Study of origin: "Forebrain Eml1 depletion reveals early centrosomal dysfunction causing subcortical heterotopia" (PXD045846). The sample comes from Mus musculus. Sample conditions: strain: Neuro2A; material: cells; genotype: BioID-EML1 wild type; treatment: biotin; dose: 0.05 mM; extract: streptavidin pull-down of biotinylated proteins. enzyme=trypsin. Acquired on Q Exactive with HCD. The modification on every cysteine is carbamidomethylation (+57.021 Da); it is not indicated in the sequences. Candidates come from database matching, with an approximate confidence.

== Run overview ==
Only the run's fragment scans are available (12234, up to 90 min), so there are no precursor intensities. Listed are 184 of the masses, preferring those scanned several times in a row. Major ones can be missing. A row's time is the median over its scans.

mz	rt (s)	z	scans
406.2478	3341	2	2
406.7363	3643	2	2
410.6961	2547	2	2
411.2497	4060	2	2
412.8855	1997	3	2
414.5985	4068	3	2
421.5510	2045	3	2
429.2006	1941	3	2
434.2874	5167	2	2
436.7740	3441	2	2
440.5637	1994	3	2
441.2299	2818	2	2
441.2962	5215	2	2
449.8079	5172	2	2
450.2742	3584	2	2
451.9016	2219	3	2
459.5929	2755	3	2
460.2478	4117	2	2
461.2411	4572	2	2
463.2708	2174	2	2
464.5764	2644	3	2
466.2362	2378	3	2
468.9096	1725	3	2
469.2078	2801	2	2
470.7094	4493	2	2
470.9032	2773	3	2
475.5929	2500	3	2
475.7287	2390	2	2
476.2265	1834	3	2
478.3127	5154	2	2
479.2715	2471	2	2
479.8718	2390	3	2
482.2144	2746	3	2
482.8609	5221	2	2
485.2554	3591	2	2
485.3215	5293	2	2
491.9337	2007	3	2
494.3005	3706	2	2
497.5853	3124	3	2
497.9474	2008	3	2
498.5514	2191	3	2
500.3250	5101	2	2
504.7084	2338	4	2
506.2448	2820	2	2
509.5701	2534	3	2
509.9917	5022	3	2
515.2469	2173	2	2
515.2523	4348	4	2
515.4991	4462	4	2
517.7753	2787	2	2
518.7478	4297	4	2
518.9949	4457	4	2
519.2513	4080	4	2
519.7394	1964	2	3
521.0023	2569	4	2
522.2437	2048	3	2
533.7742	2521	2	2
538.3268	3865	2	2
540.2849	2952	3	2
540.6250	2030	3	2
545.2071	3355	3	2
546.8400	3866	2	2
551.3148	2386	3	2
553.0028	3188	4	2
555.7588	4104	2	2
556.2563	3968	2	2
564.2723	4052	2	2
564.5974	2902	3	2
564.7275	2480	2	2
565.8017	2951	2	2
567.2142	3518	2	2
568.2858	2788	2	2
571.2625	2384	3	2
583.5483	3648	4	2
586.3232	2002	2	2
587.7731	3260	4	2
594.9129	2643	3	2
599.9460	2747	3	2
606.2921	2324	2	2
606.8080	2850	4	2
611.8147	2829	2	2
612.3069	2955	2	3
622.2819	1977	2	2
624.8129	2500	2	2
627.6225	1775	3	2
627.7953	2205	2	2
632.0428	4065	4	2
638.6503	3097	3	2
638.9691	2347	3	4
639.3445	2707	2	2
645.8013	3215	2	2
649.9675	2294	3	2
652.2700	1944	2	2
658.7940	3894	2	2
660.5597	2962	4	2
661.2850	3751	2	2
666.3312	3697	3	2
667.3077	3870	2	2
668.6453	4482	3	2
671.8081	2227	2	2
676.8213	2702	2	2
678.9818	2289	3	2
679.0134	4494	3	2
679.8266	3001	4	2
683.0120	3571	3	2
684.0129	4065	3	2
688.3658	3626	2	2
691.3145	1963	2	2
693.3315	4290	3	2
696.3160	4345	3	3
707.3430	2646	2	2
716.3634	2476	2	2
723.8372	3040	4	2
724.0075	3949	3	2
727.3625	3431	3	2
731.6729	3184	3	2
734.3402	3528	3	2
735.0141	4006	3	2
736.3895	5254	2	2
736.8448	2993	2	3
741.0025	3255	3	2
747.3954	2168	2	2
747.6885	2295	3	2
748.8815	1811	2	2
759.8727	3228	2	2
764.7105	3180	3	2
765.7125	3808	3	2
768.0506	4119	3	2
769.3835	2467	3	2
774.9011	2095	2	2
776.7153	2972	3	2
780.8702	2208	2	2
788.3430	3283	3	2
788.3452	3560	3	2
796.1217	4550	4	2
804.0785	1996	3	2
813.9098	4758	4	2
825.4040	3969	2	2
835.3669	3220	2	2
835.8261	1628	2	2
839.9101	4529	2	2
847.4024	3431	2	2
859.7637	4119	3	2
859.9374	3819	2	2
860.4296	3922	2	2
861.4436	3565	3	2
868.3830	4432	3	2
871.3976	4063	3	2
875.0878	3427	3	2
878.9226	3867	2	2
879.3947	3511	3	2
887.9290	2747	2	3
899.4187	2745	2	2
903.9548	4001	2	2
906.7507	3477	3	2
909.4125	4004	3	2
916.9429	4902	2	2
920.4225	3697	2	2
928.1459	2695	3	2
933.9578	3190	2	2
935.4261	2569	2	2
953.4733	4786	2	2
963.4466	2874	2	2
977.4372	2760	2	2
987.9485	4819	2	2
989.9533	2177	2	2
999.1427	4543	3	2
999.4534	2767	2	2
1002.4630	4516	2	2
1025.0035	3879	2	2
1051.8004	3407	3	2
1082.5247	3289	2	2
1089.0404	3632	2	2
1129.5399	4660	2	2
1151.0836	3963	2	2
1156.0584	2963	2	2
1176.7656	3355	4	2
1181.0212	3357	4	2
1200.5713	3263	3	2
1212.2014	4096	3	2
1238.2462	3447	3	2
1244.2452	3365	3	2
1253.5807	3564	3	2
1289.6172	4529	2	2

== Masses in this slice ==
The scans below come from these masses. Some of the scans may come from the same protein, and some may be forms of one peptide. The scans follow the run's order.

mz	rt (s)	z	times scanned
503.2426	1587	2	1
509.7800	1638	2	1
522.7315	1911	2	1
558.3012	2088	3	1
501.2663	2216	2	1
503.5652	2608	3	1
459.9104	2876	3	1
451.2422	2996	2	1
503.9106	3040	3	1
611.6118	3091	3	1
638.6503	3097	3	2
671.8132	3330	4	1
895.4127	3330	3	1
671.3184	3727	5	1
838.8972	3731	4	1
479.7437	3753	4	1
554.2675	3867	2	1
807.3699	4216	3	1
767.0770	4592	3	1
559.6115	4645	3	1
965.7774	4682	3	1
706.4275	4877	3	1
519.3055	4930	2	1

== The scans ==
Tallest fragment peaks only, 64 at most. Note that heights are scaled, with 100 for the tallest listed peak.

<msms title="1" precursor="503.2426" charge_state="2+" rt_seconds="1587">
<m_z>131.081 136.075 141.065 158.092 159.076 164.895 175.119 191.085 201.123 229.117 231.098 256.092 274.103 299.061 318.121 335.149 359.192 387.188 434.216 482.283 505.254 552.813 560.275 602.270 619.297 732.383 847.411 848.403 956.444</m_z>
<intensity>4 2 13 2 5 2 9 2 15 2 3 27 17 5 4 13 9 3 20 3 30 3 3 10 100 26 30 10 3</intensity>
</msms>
Peaks accounted for: 175.12 y1, 335.15 y2, 434.22 y3, 505.25 y4, 619.30 y5, 732.38 y6, 847.41 y7, 159.08 b2, 274.10 b3, 387.19 b4, 158.09 y1-NH3, 318.12 y2-NH3, 602.27 y5-NH3, 141.07 b2-H2O, 256.09 b3-H2O, 131.08 a2, 359.19 a4, 201.12 internal DI-CO, 229.12 internal DI
Proposed peptides:
* GTDINAVCR | confident, 99%

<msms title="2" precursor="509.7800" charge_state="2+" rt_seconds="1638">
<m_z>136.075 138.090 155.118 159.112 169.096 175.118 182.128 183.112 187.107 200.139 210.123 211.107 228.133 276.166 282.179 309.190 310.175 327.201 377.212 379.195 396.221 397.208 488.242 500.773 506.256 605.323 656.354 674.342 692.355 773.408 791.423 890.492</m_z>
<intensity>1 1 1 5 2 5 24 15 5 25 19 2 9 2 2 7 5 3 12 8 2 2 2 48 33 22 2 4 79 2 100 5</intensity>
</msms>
Peaks accounted for: 175.12 y1, 276.17 y2, 377.21 y3, 506.26 y4, 605.32 y5, 692.36 y6, 791.42 y7, 890.49 y8, 228.13 b2, 327.20 b3, 488.24 y4-H2O, 674.34 y6-H2O, 773.41 y7-H2O, 210.12 b2-H2O, 211.11 b2-NH3, 309.19 b3-H2O, 310.18 b3-NH3, 397.21 b4-NH3, 200.14 a2, 500.77 parent-H2O++, 159.11 internal VS-CO, 169.10 internal VS-H2O, 187.11 internal VS
Proposed peptides:
* QVVSVETTR | confident, 99%

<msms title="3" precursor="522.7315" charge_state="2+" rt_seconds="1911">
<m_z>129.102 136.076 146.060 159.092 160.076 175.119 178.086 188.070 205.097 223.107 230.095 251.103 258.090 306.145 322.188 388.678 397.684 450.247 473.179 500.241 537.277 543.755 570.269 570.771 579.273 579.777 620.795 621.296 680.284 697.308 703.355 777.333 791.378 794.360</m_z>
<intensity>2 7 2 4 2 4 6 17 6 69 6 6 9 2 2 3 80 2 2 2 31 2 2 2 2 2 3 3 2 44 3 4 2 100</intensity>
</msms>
Peaks accounted for: 175.12 y1, 322.19 y2, 450.25 y3, 537.28 y4, 697.31 y5, 794.36 y6, 397.68 y6++, 251.10 b2, 680.28 y5-NH3, 777.33 y6-NH3, 388.68 y6-H2O++, 223.11 a2, 230.10 internal PC-CO, 258.09 internal PC, 473.18 internal PCSQ, 136.08 imm. Y
Proposed peptides:
* SYPCSQFR | confident, 99%

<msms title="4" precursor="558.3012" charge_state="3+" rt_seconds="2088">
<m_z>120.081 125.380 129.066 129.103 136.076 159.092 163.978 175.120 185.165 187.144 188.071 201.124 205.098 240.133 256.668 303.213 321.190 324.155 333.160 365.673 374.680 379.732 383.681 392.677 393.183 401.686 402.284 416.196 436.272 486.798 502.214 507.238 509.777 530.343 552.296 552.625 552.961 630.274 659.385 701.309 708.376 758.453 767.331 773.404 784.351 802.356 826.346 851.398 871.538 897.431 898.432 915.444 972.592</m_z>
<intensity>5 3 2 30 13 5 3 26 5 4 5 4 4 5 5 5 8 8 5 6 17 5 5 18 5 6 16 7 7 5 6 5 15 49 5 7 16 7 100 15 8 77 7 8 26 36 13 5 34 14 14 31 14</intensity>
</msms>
Peaks accounted for: 175.12 y1, 303.21 y2, 402.28 y3, 530.34 y4, 659.39 y5, 758.45 y6, 379.73 y6++, 871.54 y7, 436.27 y7++, 972.59 y8, 486.80 y8++, 708.38 y12++, 502.21 b4, 630.27 b5, 701.31 b6, 802.36 b7, 401.69 b7++, 915.44 b8, 321.19 y5-H2O++, 240.13 b2-H2O, 784.35 b7-H2O, 392.68 b7-H2O++, 897.43 b8-H2O, 898.43 b8-NH3, 552.30 parent-H2O+++, 552.63 parent-NH3+++
Proposed peptides:
* KEEDQATLVEQVKR | confident, 99%

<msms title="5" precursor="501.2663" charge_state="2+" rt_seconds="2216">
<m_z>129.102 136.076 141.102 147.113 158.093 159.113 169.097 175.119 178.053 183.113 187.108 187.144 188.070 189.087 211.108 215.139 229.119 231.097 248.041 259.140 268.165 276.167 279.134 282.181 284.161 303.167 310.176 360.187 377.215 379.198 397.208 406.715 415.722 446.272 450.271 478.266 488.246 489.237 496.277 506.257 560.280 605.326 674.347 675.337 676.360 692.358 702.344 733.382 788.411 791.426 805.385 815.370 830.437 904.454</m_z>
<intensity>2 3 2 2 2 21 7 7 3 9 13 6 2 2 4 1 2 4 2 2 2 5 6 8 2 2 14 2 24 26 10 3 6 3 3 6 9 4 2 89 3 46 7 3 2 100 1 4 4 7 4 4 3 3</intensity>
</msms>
Against scan 2, the neutral mass is about 17.03 Da lighter. Recurring here: scan 2's y1, y2, y3, y4, y5, y6 and y7. Shifted by that mass: that scan's b2 to 211.11, b3 to 310.18.
Peaks accounted for: 175.12 y1, 276.17 y2, 377.22 y3, 506.26 y4, 605.33 y5, 303.17 y5++, 692.36 y6, 791.43 y7, 211.11 b2, 310.18 b3, 397.21 b4, 496.28 b5, 158.09 y1-NH3, 259.14 y2-NH3, 360.19 y3-NH3, 488.25 y4-H2O, 674.35 y6-H2O, 675.34 y6-NH3, 379.20 b4-H2O, 478.27 b5-H2O, 183.11 a2, 282.18 a3, 159.11 internal VS-CO, 169.10 internal VS-H2O, 187.11 internal VS, 229.12 internal VE, 231.10 internal ET
Proposed peptides:
* [Gln->pyro-Glu]-QVVSVETTR | confident, 99%
Probably mixed in: GLPGTEGTLR, 2+, precursor 500.77. Ions: 268.17 b3, 446.27 y4, 676.36 y6, 733.38 y7, 830.44 y8

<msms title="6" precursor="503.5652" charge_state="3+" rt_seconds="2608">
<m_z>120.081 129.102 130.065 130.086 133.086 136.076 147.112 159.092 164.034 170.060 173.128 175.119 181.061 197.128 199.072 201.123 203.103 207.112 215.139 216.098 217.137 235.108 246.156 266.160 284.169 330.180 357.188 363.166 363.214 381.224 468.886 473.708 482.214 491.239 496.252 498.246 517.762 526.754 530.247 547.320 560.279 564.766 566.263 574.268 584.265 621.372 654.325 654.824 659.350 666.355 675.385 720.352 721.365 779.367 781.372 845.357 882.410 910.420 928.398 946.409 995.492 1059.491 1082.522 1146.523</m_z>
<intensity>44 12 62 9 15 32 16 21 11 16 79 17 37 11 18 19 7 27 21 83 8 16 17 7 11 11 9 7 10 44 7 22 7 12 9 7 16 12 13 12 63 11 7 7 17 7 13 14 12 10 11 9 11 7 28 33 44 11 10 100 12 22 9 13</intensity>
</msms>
Peaks accounted for: 147.11 y1, 284.17 y2, 381.22 y3, 845.36 y7, 946.41 y8, 473.71 y8++, 1059.49 y9, 530.25 y9++, 1146.52 y10, 216.10 b2, 363.17 b3, 129.10 y1-H2O, 130.09 y1-NH3, 266.16 y2-H2O, 363.21 y3-H2O, 882.41 y8-CH4SO, 928.40 y8-H2O, 995.49 y9-CH4SO, 498.25 y9-CH4SO++, 1082.52 y10-CH4SO, 564.77 y10-H2O++, 199.07 b2-NH3, 120.08 imm. F, 136.08 imm. Y
Proposed peptides:
* SQFSLTN[Ammonia-loss]GM[Oxidation]YPHK | leaning, 70%
* something else | doubtful, 30%

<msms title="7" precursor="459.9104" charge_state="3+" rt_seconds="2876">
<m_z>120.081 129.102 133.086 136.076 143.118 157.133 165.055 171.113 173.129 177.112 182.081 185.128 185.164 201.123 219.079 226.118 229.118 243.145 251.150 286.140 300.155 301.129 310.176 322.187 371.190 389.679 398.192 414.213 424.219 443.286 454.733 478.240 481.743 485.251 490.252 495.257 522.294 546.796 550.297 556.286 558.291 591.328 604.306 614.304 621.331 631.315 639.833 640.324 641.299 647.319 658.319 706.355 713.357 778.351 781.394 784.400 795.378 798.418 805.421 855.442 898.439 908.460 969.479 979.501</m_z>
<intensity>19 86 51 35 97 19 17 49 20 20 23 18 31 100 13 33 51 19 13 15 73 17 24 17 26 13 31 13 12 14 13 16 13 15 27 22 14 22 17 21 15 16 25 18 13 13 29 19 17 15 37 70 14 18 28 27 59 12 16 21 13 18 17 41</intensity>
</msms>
Peaks accounted for: 182.08 y1, 310.18 y2, 424.22 y3, 495.26 y4, 658.32 y5, 795.38 y6, 398.19 y6++, 908.46 y7, 454.73 y7++, 979.50 y8, 490.25 y8++, 546.80 y9++, 604.31 y10++, 639.83 y11++, 171.11 b2, 286.14 b3, 641.30 y5-NH3, 778.35 y6-NH3, 389.68 y6-NH3++, 481.74 y8-NH3++, 631.32 y11-NH3++, 143.12 a2, 300.16 internal ADI, 322.19 internal ALH, 371.19 internal ADIA, 414.21 internal LHY, 485.25 internal ALHY, 136.08 imm. Y
Proposed peptides:
* VADIALHYANKY | confident, 99%

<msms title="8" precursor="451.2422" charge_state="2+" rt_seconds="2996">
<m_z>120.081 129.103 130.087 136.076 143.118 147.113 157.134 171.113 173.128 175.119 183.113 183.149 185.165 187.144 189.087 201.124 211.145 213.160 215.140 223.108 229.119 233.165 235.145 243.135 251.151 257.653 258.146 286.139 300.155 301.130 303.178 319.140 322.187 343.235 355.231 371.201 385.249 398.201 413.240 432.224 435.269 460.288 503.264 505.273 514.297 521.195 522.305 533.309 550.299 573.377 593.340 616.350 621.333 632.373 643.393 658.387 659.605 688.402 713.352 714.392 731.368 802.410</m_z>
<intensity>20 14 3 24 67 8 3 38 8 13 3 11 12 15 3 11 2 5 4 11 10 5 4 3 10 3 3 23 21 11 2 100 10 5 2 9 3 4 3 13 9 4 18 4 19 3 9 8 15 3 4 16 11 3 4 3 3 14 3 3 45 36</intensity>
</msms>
Against scan 7, the neutral mass is about 476.24 Da lighter. The peaks in common include scan 7's b2 and b3. Shifted by that mass: scan 7's y6 to 319.14 (y2 here), y7 to 432.22 (y3 here), y8 to 503.26 (y4 here).
Peaks accounted for: 319.14 y2, 432.22 y3, 503.26 y4, 616.35 y5, 731.37 y6, 802.41 y7, 171.11 b2, 286.14 b3, 301.13 y2-H2O, 143.12 a2, 258.15 a3, 201.12 internal DI-CO, 229.12 internal DI, 251.15 internal LH, 300.16 internal ADI, 322.19 internal ALH, 413.24 internal DIAL, 435.27 internal IALH, 136.08 imm. Y
Proposed peptides:
* VADIALHY | confident, 99%

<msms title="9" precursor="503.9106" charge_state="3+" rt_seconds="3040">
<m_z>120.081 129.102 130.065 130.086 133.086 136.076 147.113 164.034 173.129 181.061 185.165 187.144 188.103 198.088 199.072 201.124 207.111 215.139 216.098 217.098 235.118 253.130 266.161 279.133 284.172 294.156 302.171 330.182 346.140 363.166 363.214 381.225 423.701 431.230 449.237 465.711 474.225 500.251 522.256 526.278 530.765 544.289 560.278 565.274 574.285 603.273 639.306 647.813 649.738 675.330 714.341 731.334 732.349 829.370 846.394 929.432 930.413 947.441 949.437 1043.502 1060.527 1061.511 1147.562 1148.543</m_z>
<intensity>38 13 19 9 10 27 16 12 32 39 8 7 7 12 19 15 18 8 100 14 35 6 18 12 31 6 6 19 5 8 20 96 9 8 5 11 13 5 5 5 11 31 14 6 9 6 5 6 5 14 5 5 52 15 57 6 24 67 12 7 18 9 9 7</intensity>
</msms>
Peaks accounted for: 147.11 y1, 284.17 y2, 381.23 y3, 544.29 y4, 675.33 y5, 732.35 y6, 846.39 y7, 423.70 y7++, 947.44 y8, 474.23 y8++, 1060.53 y9, 530.77 y9++, 1147.56 y10, 574.29 y10++, 647.81 y11++, 216.10 b2, 363.17 b3, 129.10 y1-H2O, 130.09 y1-NH3, 266.16 y2-H2O, 363.21 y3-H2O, 526.28 y4-H2O, 829.37 y7-NH3, 929.43 y8-H2O, 930.41 y8-NH3, 465.71 y8-NH3++, 1043.50 y9-NH3, 522.26 y9-NH3++, 565.27 y10-H2O++, 639.31 y11-NH3++, 198.09 b2-H2O, 199.07 b2-NH3, 346.14 b3-NH3, 188.10 a2, 173.13 internal SL-CO, 187.14 internal LT-CO, 201.12 internal SL, 215.14 internal LT, 235.12 internal PH, 302.17 internal SLT, 449.24 internal FSLT, 120.08 imm. F, 136.08 imm. Y
Proposed peptides:
* SQFSLTNGMYPHK | confident, 99%

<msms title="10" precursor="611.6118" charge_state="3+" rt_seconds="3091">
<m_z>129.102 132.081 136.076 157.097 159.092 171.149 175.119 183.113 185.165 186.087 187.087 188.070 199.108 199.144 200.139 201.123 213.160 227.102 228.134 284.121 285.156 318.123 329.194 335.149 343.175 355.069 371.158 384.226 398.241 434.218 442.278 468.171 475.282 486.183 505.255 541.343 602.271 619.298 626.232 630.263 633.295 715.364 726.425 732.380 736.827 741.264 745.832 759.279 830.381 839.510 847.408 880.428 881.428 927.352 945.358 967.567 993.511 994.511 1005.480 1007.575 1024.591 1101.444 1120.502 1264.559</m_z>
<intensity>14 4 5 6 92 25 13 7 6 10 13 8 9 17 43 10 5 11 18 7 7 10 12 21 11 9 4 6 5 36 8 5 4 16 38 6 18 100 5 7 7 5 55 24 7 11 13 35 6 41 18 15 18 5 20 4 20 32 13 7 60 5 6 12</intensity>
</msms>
Against scan 1, the neutral mass is about 827.34 Da heavier. Recurring here: scan 1's y1, y2, y3, y4, y5, y6 and y7. Moved by the same mass: that scan's b3 to 1101.44 (b11 here).
Peaks accounted for: 175.12 y1, 335.15 y2, 434.22 y3, 505.26 y4, 619.30 y5, 732.38 y6, 847.41 y7, 1005.48 y9, 1120.50 y10, 1264.56 y12, 745.83 y14++, 157.10 b2, 343.18 b3, 1101.44 b11, 318.12 y2-NH3, 602.27 y5-NH3, 830.38 y7-NH3, 736.83 y14-H2O++, 129.10 a2, 186.09 internal NA, 199.11 internal PE-CO, 200.14 internal IN-CO, 227.10 internal PE, 228.13 internal IN, 285.16 internal NAV, 371.16 internal PEGS, 398.24 internal INAV, 486.18 internal PEGSD, 159.09 imm. W
Proposed peptides:
* GVWPEGSDGTDINAVCR | confident, 99%

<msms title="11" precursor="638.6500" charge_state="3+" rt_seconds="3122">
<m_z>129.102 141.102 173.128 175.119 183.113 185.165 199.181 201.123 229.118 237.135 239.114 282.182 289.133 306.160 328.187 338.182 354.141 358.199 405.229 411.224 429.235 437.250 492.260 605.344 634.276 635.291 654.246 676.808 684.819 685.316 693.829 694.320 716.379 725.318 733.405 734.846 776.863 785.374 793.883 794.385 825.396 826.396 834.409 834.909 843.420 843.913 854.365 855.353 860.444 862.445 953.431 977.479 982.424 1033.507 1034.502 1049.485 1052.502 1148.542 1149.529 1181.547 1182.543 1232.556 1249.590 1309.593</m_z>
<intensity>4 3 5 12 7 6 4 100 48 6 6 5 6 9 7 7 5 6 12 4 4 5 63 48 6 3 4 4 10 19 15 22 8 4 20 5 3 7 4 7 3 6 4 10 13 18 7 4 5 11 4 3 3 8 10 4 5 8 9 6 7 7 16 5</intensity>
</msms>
Peaks accounted for: 175.12 y1, 306.16 y2, 405.23 y3, 492.26 y4, 605.34 y5, 733.41 y6, 862.45 y7, 1033.51 y9, 1148.54 y10, 1249.59 y11, 693.83 y12++, 793.88 y14++, 843.42 y15++, 229.12 b2, 328.19 b3, 429.24 b4, 1052.50 b10, 1181.55 b11, 1309.59 b12, 289.13 y2-NH3, 716.38 y6-NH3, 358.20 y6-H2O++, 1232.56 y11-NH3, 684.82 y12-H2O++, 685.32 y12-NH3++, 734.85 y13-NH3++, 785.37 y14-NH3++, 834.41 y15-H2O++, 834.91 y15-NH3++, 411.22 b4-H2O, 1034.50 b10-H2O, 201.12 a2, 237.14 internal VH, 239.11 internal HT, 338.18 internal TVH, 354.14 internal HTD, 437.25 internal VTVH, 794.39 y14++ isotope, 1182.54 b11 isotope
Proposed peptides:
* DLVTVHTDGNEQLSVMR | leaning, 70%
* DLVSIHTDGNEQLSVMR | doubtful, 25%

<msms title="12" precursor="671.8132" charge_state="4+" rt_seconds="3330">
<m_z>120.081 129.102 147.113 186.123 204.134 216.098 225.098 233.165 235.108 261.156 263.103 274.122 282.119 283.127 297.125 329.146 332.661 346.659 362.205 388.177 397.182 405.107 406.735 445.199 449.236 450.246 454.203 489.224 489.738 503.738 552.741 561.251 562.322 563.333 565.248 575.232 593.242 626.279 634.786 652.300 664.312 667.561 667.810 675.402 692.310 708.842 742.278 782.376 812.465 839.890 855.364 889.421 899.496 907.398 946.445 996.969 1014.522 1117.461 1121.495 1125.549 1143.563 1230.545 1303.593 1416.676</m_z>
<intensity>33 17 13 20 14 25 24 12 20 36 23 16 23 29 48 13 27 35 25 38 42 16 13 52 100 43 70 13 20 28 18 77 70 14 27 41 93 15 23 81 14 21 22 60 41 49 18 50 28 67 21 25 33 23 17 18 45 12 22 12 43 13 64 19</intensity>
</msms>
Peaks accounted for: 147.11 y1, 204.13 y2, 261.16 y3, 362.21 y4, 449.24 y5, 562.32 y6, 675.40 y7, 812.47 y8, 406.74 y8++, 899.50 y9, 450.25 y9++, 1014.52 y10, 1143.56 y11, 1303.59 y12, 652.30 y12++, 1416.68 y13, 708.84 y13++, 782.38 y14++, 839.89 y15++, 889.42 y16++, 946.45 y17++, 996.97 y18++, 282.12 b3, 593.24 b6, 297.13 b6++, 692.31 b7, 346.66 b7++, 397.18 b8++, 907.40 b9, 454.20 b9++, 503.74 b10++, 1121.50 b11, 561.25 b11++, 634.79 b12++, 129.10 y1-H2O, 186.12 y2-H2O, 1125.55 y11-H2O, 575.23 b6-H2O, 388.18 b8-H2O++, 445.20 b9-H2O++, 552.74 b11-NH3++, 565.25 a6, 664.31 a7, 667.56 parent-NH3++++, 216.10 internal TN, 225.10 internal HS, 235.11 internal DF-CO, 263.10 internal DF, 274.12 internal LC, 329.15 internal NVD, 405.11 internal CED, 120.08 imm. F, 667.81 parent-NH3++++ isotope
Proposed peptides:
* SGHSSHVTNVDFLCEDSHLISTGGK | confident, 99%

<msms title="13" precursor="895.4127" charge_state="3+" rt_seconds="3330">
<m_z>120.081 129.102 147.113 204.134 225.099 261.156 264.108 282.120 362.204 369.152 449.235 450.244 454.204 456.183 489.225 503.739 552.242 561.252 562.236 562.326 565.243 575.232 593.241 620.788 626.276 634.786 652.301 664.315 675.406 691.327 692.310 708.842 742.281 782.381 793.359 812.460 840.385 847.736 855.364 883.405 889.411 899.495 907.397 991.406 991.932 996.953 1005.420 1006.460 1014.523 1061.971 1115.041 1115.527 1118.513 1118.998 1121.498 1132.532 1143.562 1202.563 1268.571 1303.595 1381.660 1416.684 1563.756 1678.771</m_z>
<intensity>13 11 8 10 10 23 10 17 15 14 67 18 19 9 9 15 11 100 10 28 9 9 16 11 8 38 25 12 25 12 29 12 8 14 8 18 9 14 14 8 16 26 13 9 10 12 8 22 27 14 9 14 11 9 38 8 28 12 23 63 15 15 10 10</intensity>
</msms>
Same neutral mass as scan 12, in a different charge state and at about the same time. Shared peaks include that scan's y9, y10, y11, y12, y12++, y13, y13++ and y14++.
Peaks accounted for: 147.11 y1, 204.13 y2, 261.16 y3, 362.20 y4, 449.24 y5, 562.33 y6, 675.41 y7, 812.46 y8, 899.50 y9, 1014.52 y10, 1143.56 y11, 1303.60 y12, 652.30 y12++, 1416.68 y13, 708.84 y13++, 1563.76 y14, 782.38 y14++, 1678.77 y15, 1115.04 y20++, 282.12 b3, 369.15 b4, 456.18 b5, 593.24 b6, 692.31 b7, 793.36 b8, 907.40 b9, 454.20 b9++, 1006.46 b10, 503.74 b10++, 1121.50 b11, 561.25 b11++, 1268.57 b12, 634.79 b12++, 1381.66 b13, 691.33 b13++, 1005.42 b18++, 1061.97 b19++, 1118.51 b20++, 129.10 y1-H2O, 264.11 b3-H2O, 575.23 b6-H2O, 552.24 b11-H2O++, 626.28 b12-NH3++, 664.32 a7, 225.10 internal HS, 120.08 imm. F
Proposed peptides:
* SGHSSHVTNVDFLCEDSHLISTGGK | confident, 99%

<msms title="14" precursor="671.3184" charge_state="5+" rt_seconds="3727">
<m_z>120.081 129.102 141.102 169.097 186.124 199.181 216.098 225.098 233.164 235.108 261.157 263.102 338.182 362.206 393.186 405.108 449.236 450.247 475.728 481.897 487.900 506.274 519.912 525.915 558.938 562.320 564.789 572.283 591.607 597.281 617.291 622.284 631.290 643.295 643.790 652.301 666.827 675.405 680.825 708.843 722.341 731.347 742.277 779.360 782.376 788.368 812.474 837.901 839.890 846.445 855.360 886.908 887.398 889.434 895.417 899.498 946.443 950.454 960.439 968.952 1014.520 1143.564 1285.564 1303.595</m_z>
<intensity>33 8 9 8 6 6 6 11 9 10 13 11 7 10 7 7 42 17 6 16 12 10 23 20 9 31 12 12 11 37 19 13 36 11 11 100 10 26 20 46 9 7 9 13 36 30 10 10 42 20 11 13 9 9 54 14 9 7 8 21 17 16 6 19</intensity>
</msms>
Against scan 12, this peptide measures about 668.33 Da heavier. Shared peaks include that scan's y10, y11, y12, y12++, y13++, y14++, y15++ and y17++. Moved by the same mass, divided by the ion's charge: scan 12's b3 to 950.45 (b9 here), b6++ to 631.29 (b12++ here), b7++ to 680.83 (b13++ here), b8++ to 731.35 (b14++ here), b9++ to 788.37 (b15++ here).
Peaks accounted for: 261.16 y3, 362.21 y4, 449.24 y5, 562.32 y6, 675.41 y7, 899.50 y9, 450.25 y9++, 1014.52 y10, 1143.56 y11, 572.28 y11++, 1303.60 y12, 652.30 y12++, 708.84 y13++, 782.38 y14++, 839.89 y15++, 946.44 y17++, 169.10 b2, 393.19 b4, 506.27 b5, 950.45 b9, 475.73 b9++, 631.29 b12++, 680.83 b13++, 731.35 b14++, 487.90 b14+++, 788.37 b15++, 525.92 b15+++, 837.90 b16++, 558.94 b16+++, 895.42 b17++, 597.28 b17+++, 968.95 b18++, 129.10 y1-H2O, 186.12 y2-H2O, 643.30 y12-H2O++, 643.79 y12-NH3++, 622.28 b12-H2O++, 722.34 b14-H2O++, 779.36 b15-H2O++, 886.91 b17-NH3++, 960.44 b18-NH3++, 141.10 a2, 216.10 internal TN, 225.10 internal SH, 235.11 internal DF-CO, 263.10 internal DF, 338.18 internal SHI, 405.11 internal CED, 120.08 imm. F
Proposed peptides:
* APSHIYSGHSSHVTNVDFLCEDSHLISTGGK | confident, 99%

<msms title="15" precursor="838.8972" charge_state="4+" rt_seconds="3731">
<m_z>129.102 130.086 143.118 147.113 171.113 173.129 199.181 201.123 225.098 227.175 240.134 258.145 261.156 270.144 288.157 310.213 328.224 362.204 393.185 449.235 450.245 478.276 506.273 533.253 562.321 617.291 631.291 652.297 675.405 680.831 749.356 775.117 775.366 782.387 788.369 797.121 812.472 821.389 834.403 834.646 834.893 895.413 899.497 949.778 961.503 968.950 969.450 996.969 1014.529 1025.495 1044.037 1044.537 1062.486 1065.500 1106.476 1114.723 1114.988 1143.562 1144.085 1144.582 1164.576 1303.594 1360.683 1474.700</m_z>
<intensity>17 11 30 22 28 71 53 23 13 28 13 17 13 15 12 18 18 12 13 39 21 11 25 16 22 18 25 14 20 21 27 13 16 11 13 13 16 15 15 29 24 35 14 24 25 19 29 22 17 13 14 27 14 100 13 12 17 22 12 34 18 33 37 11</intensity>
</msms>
The same neutral mass as scan 14, in a different charge state and at about the same time. Recurring here: scan 14's y6, y7, y9, y10, y11, y12, y12++ and y14++.
Peaks accounted for: 147.11 y1, 261.16 y3, 362.20 y4, 449.24 y5, 562.32 y6, 675.41 y7, 812.47 y8, 899.50 y9, 1014.53 y10, 1143.56 y11, 1303.59 y12, 652.30 y12++, 782.39 y14++, 996.97 y18++, 949.78 y26+++, 775.12 y28++++, 393.19 b4, 506.27 b5, 631.29 b12++, 680.83 b13++, 788.37 b15++, 895.41 b17++, 968.95 b18++, 1025.50 b19++, 129.10 y1-H2O, 130.09 y1-NH3, 478.28 a5, 834.40 parent-H2O++++, 834.65 parent-NH3++++, 775.37 y28++++ isotope, 834.89 parent-NH3++++ isotope, 969.45 b18++ isotope
Proposed peptides:
* APSHIYSGHSSHVTNVDFLCEDSHLISTGGK | confident, 99%

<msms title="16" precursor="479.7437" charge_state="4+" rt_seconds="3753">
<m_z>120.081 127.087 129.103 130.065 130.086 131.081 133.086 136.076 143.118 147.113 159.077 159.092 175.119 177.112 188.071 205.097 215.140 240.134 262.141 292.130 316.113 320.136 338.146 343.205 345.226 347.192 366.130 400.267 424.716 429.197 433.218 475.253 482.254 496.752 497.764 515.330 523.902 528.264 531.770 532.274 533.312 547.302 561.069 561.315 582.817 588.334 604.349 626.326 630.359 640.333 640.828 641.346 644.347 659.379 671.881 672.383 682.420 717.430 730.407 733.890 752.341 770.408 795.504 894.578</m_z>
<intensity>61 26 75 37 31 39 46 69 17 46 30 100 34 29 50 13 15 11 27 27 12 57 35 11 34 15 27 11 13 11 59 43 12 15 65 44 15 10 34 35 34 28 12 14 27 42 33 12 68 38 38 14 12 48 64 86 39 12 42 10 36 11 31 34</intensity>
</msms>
Peaks accounted for: 147.11 y1, 262.14 y2, 644.35 y5, 497.76 y8++, 547.30 y9++, 582.82 y10++, 640.33 y11++, 338.15 b3, 752.34 b6, 129.10 y1-H2O, 130.09 y1-NH3, 626.33 y5-H2O, 320.14 b3-H2O, 433.22 b4-H2O, 159.09 imm. W
Proposed peptides:
* [Formyl]-HATLWDAVGHRPVWDK | leaning, 75%
* HAT[Formyl]LWDAVGHRPVWDK | doubtful, 10%

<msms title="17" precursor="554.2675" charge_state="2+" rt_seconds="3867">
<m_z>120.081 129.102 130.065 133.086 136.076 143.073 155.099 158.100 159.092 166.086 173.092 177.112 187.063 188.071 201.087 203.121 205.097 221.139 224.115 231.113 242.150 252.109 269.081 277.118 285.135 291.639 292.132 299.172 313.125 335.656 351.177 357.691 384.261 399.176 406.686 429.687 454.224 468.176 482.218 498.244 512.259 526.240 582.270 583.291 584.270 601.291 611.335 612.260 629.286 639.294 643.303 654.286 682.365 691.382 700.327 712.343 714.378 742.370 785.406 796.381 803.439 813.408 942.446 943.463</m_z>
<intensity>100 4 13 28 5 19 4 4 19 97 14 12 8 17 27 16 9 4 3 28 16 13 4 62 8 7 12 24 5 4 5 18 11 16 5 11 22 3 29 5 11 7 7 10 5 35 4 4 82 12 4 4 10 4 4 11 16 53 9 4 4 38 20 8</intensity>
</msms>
Peaks accounted for: 166.09 y1, 231.11 b2, 482.22 b4, 629.29 b5, 742.37 b6, 813.41 b7, 942.45 b8, 277.12 y2-H2O, 612.26 b5-NH3, 796.38 b7-NH3, 203.12 a2, 454.22 a4, 601.29 a5, 714.38 a6, 173.09 internal AE-CO, 201.09 internal AE, 224.12 internal NH-CO, 252.11 internal NH, 285.14 internal HF, 351.18 internal VNH, 399.18 internal NHF, 498.24 internal VNHF, 512.26 internal NHFI, 120.08 imm. F
Proposed peptides:
* MVNHFIAEF | confident, 99%

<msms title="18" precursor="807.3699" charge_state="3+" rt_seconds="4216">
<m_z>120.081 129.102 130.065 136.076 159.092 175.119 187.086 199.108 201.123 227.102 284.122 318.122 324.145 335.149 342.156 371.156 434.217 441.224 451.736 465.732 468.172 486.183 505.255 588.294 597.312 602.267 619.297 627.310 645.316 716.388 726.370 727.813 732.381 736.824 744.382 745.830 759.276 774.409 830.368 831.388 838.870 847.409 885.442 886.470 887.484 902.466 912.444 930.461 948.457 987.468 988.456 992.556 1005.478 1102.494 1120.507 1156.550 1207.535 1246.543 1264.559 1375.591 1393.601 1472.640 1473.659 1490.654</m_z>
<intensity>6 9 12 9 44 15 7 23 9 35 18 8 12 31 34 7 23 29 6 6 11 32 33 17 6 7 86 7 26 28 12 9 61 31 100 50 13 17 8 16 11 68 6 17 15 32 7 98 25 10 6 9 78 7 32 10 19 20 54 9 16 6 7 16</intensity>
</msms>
Compared with scan 10, this peptide measures about 587.27 Da heavier. The peaks in common include scan 10's y4, y5, y6, y7, y9, y10, y12 and y14++. Moved by the same mass: that scan's b2 to 744.38 (b7 here), b3 to 930.46 (b8 here).
Peaks accounted for: 175.12 y1, 335.15 y2, 434.22 y3, 505.26 y4, 619.30 y5, 732.38 y6, 847.41 y7, 948.46 y8, 1005.48 y9, 1120.51 y10, 1207.54 y11, 1264.56 y12, 1393.60 y13, 1490.65 y14, 745.83 y14++, 838.87 y15++, 342.16 b3, 441.22 b4, 588.29 b5, 645.32 b6, 744.38 b7, 930.46 b8, 465.73 b8++, 1156.55 b10, 318.12 y2-NH3, 602.27 y5-NH3, 987.47 y9-H2O, 988.46 y9-NH3, 1102.49 y10-H2O, 1246.54 y12-H2O, 1375.59 y13-H2O, 187.09 b2-H2O, 324.15 b3-H2O, 627.31 b6-H2O, 726.37 b7-H2O, 912.44 b8-H2O, 716.39 a7, 902.47 a8, 199.11 internal PE-CO, 227.10 internal PE, 284.12 internal PEG, 371.16 internal PEGS, 486.18 internal PEGSD, 120.08 imm. F, 159.09 imm. W
Proposed peptides:
* GFHVFGVWPEGSDGTDINAVCR | confident, 99%

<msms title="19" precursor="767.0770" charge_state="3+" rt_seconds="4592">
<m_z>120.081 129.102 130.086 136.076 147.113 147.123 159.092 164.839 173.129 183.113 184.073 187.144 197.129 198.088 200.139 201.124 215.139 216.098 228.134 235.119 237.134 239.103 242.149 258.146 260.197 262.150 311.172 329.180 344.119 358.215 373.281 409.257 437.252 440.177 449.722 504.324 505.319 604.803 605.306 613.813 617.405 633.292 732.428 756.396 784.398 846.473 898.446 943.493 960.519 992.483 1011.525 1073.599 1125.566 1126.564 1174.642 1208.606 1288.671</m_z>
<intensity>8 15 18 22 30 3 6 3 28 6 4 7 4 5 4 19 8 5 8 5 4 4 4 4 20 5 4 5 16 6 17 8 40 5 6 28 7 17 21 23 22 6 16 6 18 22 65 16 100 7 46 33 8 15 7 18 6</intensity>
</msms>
Peaks accounted for: 147.11 y1, 260.20 y2, 373.28 y3, 187.14 y3++, 504.32 y4, 617.41 y5, 732.43 y6, 846.47 y7, 960.52 y8, 1073.60 y9, 1174.64 y10, 1288.67 y11, 201.12 b2, 437.25 b4, 311.17 b6++, 784.40 b7, 898.45 b8, 449.72 b8++, 1011.53 b9, 1125.57 b10, 613.81 b11++, 129.10 y1-H2O, 130.09 y1-NH3, 943.49 y8-NH3, 183.11 b2-H2O, 1208.61 b11-H2O, 604.80 b11-H2O++, 605.31 b11-NH3++, 173.13 a2, 409.26 a4, 197.13 internal TL-H2O, 198.09 internal NT-H2O, 200.14 internal NL-CO, 215.14 internal TL, 216.10 internal NT, 228.13 internal NL, 235.12 internal HP, 237.13 internal VH, 329.18 internal LNT, 344.12 internal NND, 358.22 internal IML, 136.08 imm. Y
Proposed peptides:
* SIVHPSYNLNTLNNDIMLIK | leaning, 75%
* something else | doubtful, 25%

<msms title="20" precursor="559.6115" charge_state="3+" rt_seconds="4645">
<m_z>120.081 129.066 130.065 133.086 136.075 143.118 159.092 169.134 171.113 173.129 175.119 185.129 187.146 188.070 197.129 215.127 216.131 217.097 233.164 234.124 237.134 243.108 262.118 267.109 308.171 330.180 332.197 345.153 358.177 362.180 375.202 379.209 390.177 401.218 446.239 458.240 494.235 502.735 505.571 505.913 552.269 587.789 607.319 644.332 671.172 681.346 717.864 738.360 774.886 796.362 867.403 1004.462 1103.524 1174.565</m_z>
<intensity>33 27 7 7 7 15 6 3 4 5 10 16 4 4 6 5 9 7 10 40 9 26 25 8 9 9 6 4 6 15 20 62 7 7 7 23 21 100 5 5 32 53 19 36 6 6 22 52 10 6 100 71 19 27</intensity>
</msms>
Peaks accounted for: no ion series assigned
Proposed peptides: no peptide assigned

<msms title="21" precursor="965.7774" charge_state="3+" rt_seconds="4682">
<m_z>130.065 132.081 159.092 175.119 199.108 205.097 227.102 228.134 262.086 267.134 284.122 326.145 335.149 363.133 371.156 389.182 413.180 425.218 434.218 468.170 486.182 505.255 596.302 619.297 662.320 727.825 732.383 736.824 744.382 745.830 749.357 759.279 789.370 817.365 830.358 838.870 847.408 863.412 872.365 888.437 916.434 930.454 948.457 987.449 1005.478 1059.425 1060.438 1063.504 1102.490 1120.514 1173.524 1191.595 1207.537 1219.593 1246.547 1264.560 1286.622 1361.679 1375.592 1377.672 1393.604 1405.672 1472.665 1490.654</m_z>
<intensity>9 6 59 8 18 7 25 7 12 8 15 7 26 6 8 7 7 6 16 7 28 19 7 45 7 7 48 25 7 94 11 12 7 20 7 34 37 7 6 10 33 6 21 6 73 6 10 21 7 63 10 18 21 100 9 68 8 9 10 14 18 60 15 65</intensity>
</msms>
Relative to scan 18, this peptide measures about 475.22 Da heavier. Shared peaks include that scan's y8, y9, y11, y12, y13, y14, y14++ and y15++. Shifted by that mass: that scan's b3 to 817.37 (b7 here), b4 to 916.43 (b8 here), b5 to 1063.50 (b9 here), b6 to 1120.51 (b10 here), b7 to 1219.59 (b11 here).
Peaks accounted for: 175.12 y1, 335.15 y2, 434.22 y3, 505.26 y4, 619.30 y5, 732.38 y6, 847.41 y7, 948.46 y8, 1005.48 y9, 1207.54 y11, 1264.56 y12, 1393.60 y13, 1490.65 y14, 745.83 y14++, 838.87 y15++, 262.09 b2, 363.13 b3, 817.37 b7, 916.43 b8, 1063.50 b9, 1120.51 b10, 1219.59 b11, 1405.67 b12, 930.45 y8-H2O, 1102.49 y10-H2O, 1246.55 y12-H2O, 1375.59 y13-H2O, 736.82 y14-H2O++, 830.36 y15-NH3++, 1173.52 y21-NH3++, 789.37 a7, 888.44 a8, 1191.60 a11, 1377.67 a12, 199.11 internal PE-CO, 205.10 internal GF, 227.10 internal PE, 228.13 internal IN, 284.12 internal PEG, 371.16 internal PEGS, 413.18 internal WPE, 486.18 internal PEGSD, 159.09 imm. W
Proposed peptides:
* TCTLGFHVFGVWPEGSDGTDINAVCR | confident, 99%

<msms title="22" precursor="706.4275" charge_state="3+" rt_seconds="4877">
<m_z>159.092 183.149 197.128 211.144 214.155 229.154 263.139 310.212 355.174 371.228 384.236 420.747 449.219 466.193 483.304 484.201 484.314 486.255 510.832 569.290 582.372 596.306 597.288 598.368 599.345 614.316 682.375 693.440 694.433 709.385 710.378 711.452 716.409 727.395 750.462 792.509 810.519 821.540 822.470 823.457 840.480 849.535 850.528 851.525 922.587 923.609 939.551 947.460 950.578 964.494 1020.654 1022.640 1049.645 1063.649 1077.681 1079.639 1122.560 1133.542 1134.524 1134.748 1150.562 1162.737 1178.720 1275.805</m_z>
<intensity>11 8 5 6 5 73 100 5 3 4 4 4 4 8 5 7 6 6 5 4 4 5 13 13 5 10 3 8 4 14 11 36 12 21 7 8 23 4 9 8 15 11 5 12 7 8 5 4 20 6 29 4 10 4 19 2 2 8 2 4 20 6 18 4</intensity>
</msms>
Peaks accounted for: 229.15 y2, 598.37 y5, 711.45 y6, 810.52 y7, 923.61 y8, 1020.65 y9, 510.83 y9++, 1077.68 y10, 1178.72 y11, 614.32 b6, 727.40 b7, 840.48 b8, 939.55 b9, 211.14 y2-H2O, 310.21 y3-H2O, 694.43 y6-NH3, 484.20 b5-NH3, 596.31 b6-H2O, 597.29 b6-NH3, 709.39 b7-H2O, 710.38 b7-NH3, 822.47 b8-H2O, 823.46 b8-NH3, 214.16 a2, 197.13 internal VP, 371.23 internal SGLL, 384.24 internal INR, 483.30 internal VINR, 693.44 internal PLVINR
Proposed peptides:
* QLDSGLLLVTGPLVINRVPL | confident, 99%

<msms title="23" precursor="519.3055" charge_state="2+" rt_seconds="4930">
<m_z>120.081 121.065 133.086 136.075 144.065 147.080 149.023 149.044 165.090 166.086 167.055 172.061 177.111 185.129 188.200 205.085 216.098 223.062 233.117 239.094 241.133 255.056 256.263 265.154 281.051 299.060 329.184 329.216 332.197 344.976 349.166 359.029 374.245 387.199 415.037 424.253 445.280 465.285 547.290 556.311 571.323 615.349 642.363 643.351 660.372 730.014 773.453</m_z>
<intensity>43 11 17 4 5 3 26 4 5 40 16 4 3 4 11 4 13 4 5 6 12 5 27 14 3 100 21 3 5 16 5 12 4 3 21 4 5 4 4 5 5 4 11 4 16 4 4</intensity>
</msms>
Peaks accounted for: 166.09 y1, 265.15 y2, 216.10 b2, 329.18 b3, 660.37 b6, 773.45 b7, 424.25 b4-H2O, 571.32 b5-H2O, 642.36 b6-H2O, 643.35 b6-NH3, 332.20 internal LFA, 374.25 internal LLF, 445.28 internal LLFA, 120.08 imm. F
Proposed peptides:
* SQLLFALVF | tentative, 50%
* SQILFALVF | tentative, 50%

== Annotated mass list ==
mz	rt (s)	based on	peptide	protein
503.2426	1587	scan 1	GTDINAVCR	Eml1
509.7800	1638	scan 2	QVVSVETTR	Eml1
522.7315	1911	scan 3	SYPCSQFR	Eml1
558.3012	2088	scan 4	KEEDQATLVEQVKR	Rsrc1
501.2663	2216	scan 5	[Gln->pyro-Glu]-QVVSVETTR	Eml1
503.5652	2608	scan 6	SQFSLTN[Ammonia-loss]GM[Oxidation]YPHK (uncertain)	Rpl6, if the peptide is right
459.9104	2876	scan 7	VADIALHYANKY	Cct8
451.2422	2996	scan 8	VADIALHY	Cct8
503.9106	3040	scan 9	SQFSLTNGMYPHK	Rpl6
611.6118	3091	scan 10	GVWPEGSDGTDINAVCR	Eml1
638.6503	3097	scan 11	DLVTVHTDGNEQLSVMR (uncertain)	Eml1, if the peptide is right
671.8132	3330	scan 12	SGHSSHVTNVDFLCEDSHLISTGGK	Eml1
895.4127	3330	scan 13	SGHSSHVTNVDFLCEDSHLISTGGK	Eml1
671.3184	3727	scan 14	APSHIYSGHSSHVTNVDFLCEDSHLISTGGK	Eml1
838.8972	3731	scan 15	APSHIYSGHSSHVTNVDFLCEDSHLISTGGK	Eml1
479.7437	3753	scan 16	[Formyl]-HATLWDAVGHRPVWDK (site uncertain)	Eml1
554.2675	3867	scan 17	MVNHFIAEF	Hspa8
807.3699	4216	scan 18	GFHVFGVWPEGSDGTDINAVCR	Eml1
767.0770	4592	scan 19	SIVHPSYNLNTLNNDIMLIK (uncertain)	-
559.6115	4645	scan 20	not assigned	-
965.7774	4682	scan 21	TCTLGFHVFGVWPEGSDGTDINAVCR	Eml1
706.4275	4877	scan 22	QLDSGLLLVTGPLVINRVPL	Rpl6
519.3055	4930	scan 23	SQLLFALVF (I or L uncertain)	Kdelr2 (or a close relative)

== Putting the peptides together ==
- Scans 1, 2, 3, 5, 10, 12, 13, 14, 15, 16, 18 and 21: 9 peptides of Echinoderm microtubule-associated protein-like 1 (Eml1, Q05BC3). These scans cover residues 565-580, 705-713, 721-746 and 766-804 of its 814 residues. Scan 11 may belong here too.
- Scans 7 and 8: 2 peptides of T-complex protein 1 subunit theta (Cct8, P42932). These scans cover residues 297-308 of its 548 residues.
- Scans 9 and 22: 2 peptides of Large ribosomal subunit protein eL6 (Rpl6, P47911). These scans cover residues 175-194 and 281-293 of its 296 residues. Scan 6 may belong here too.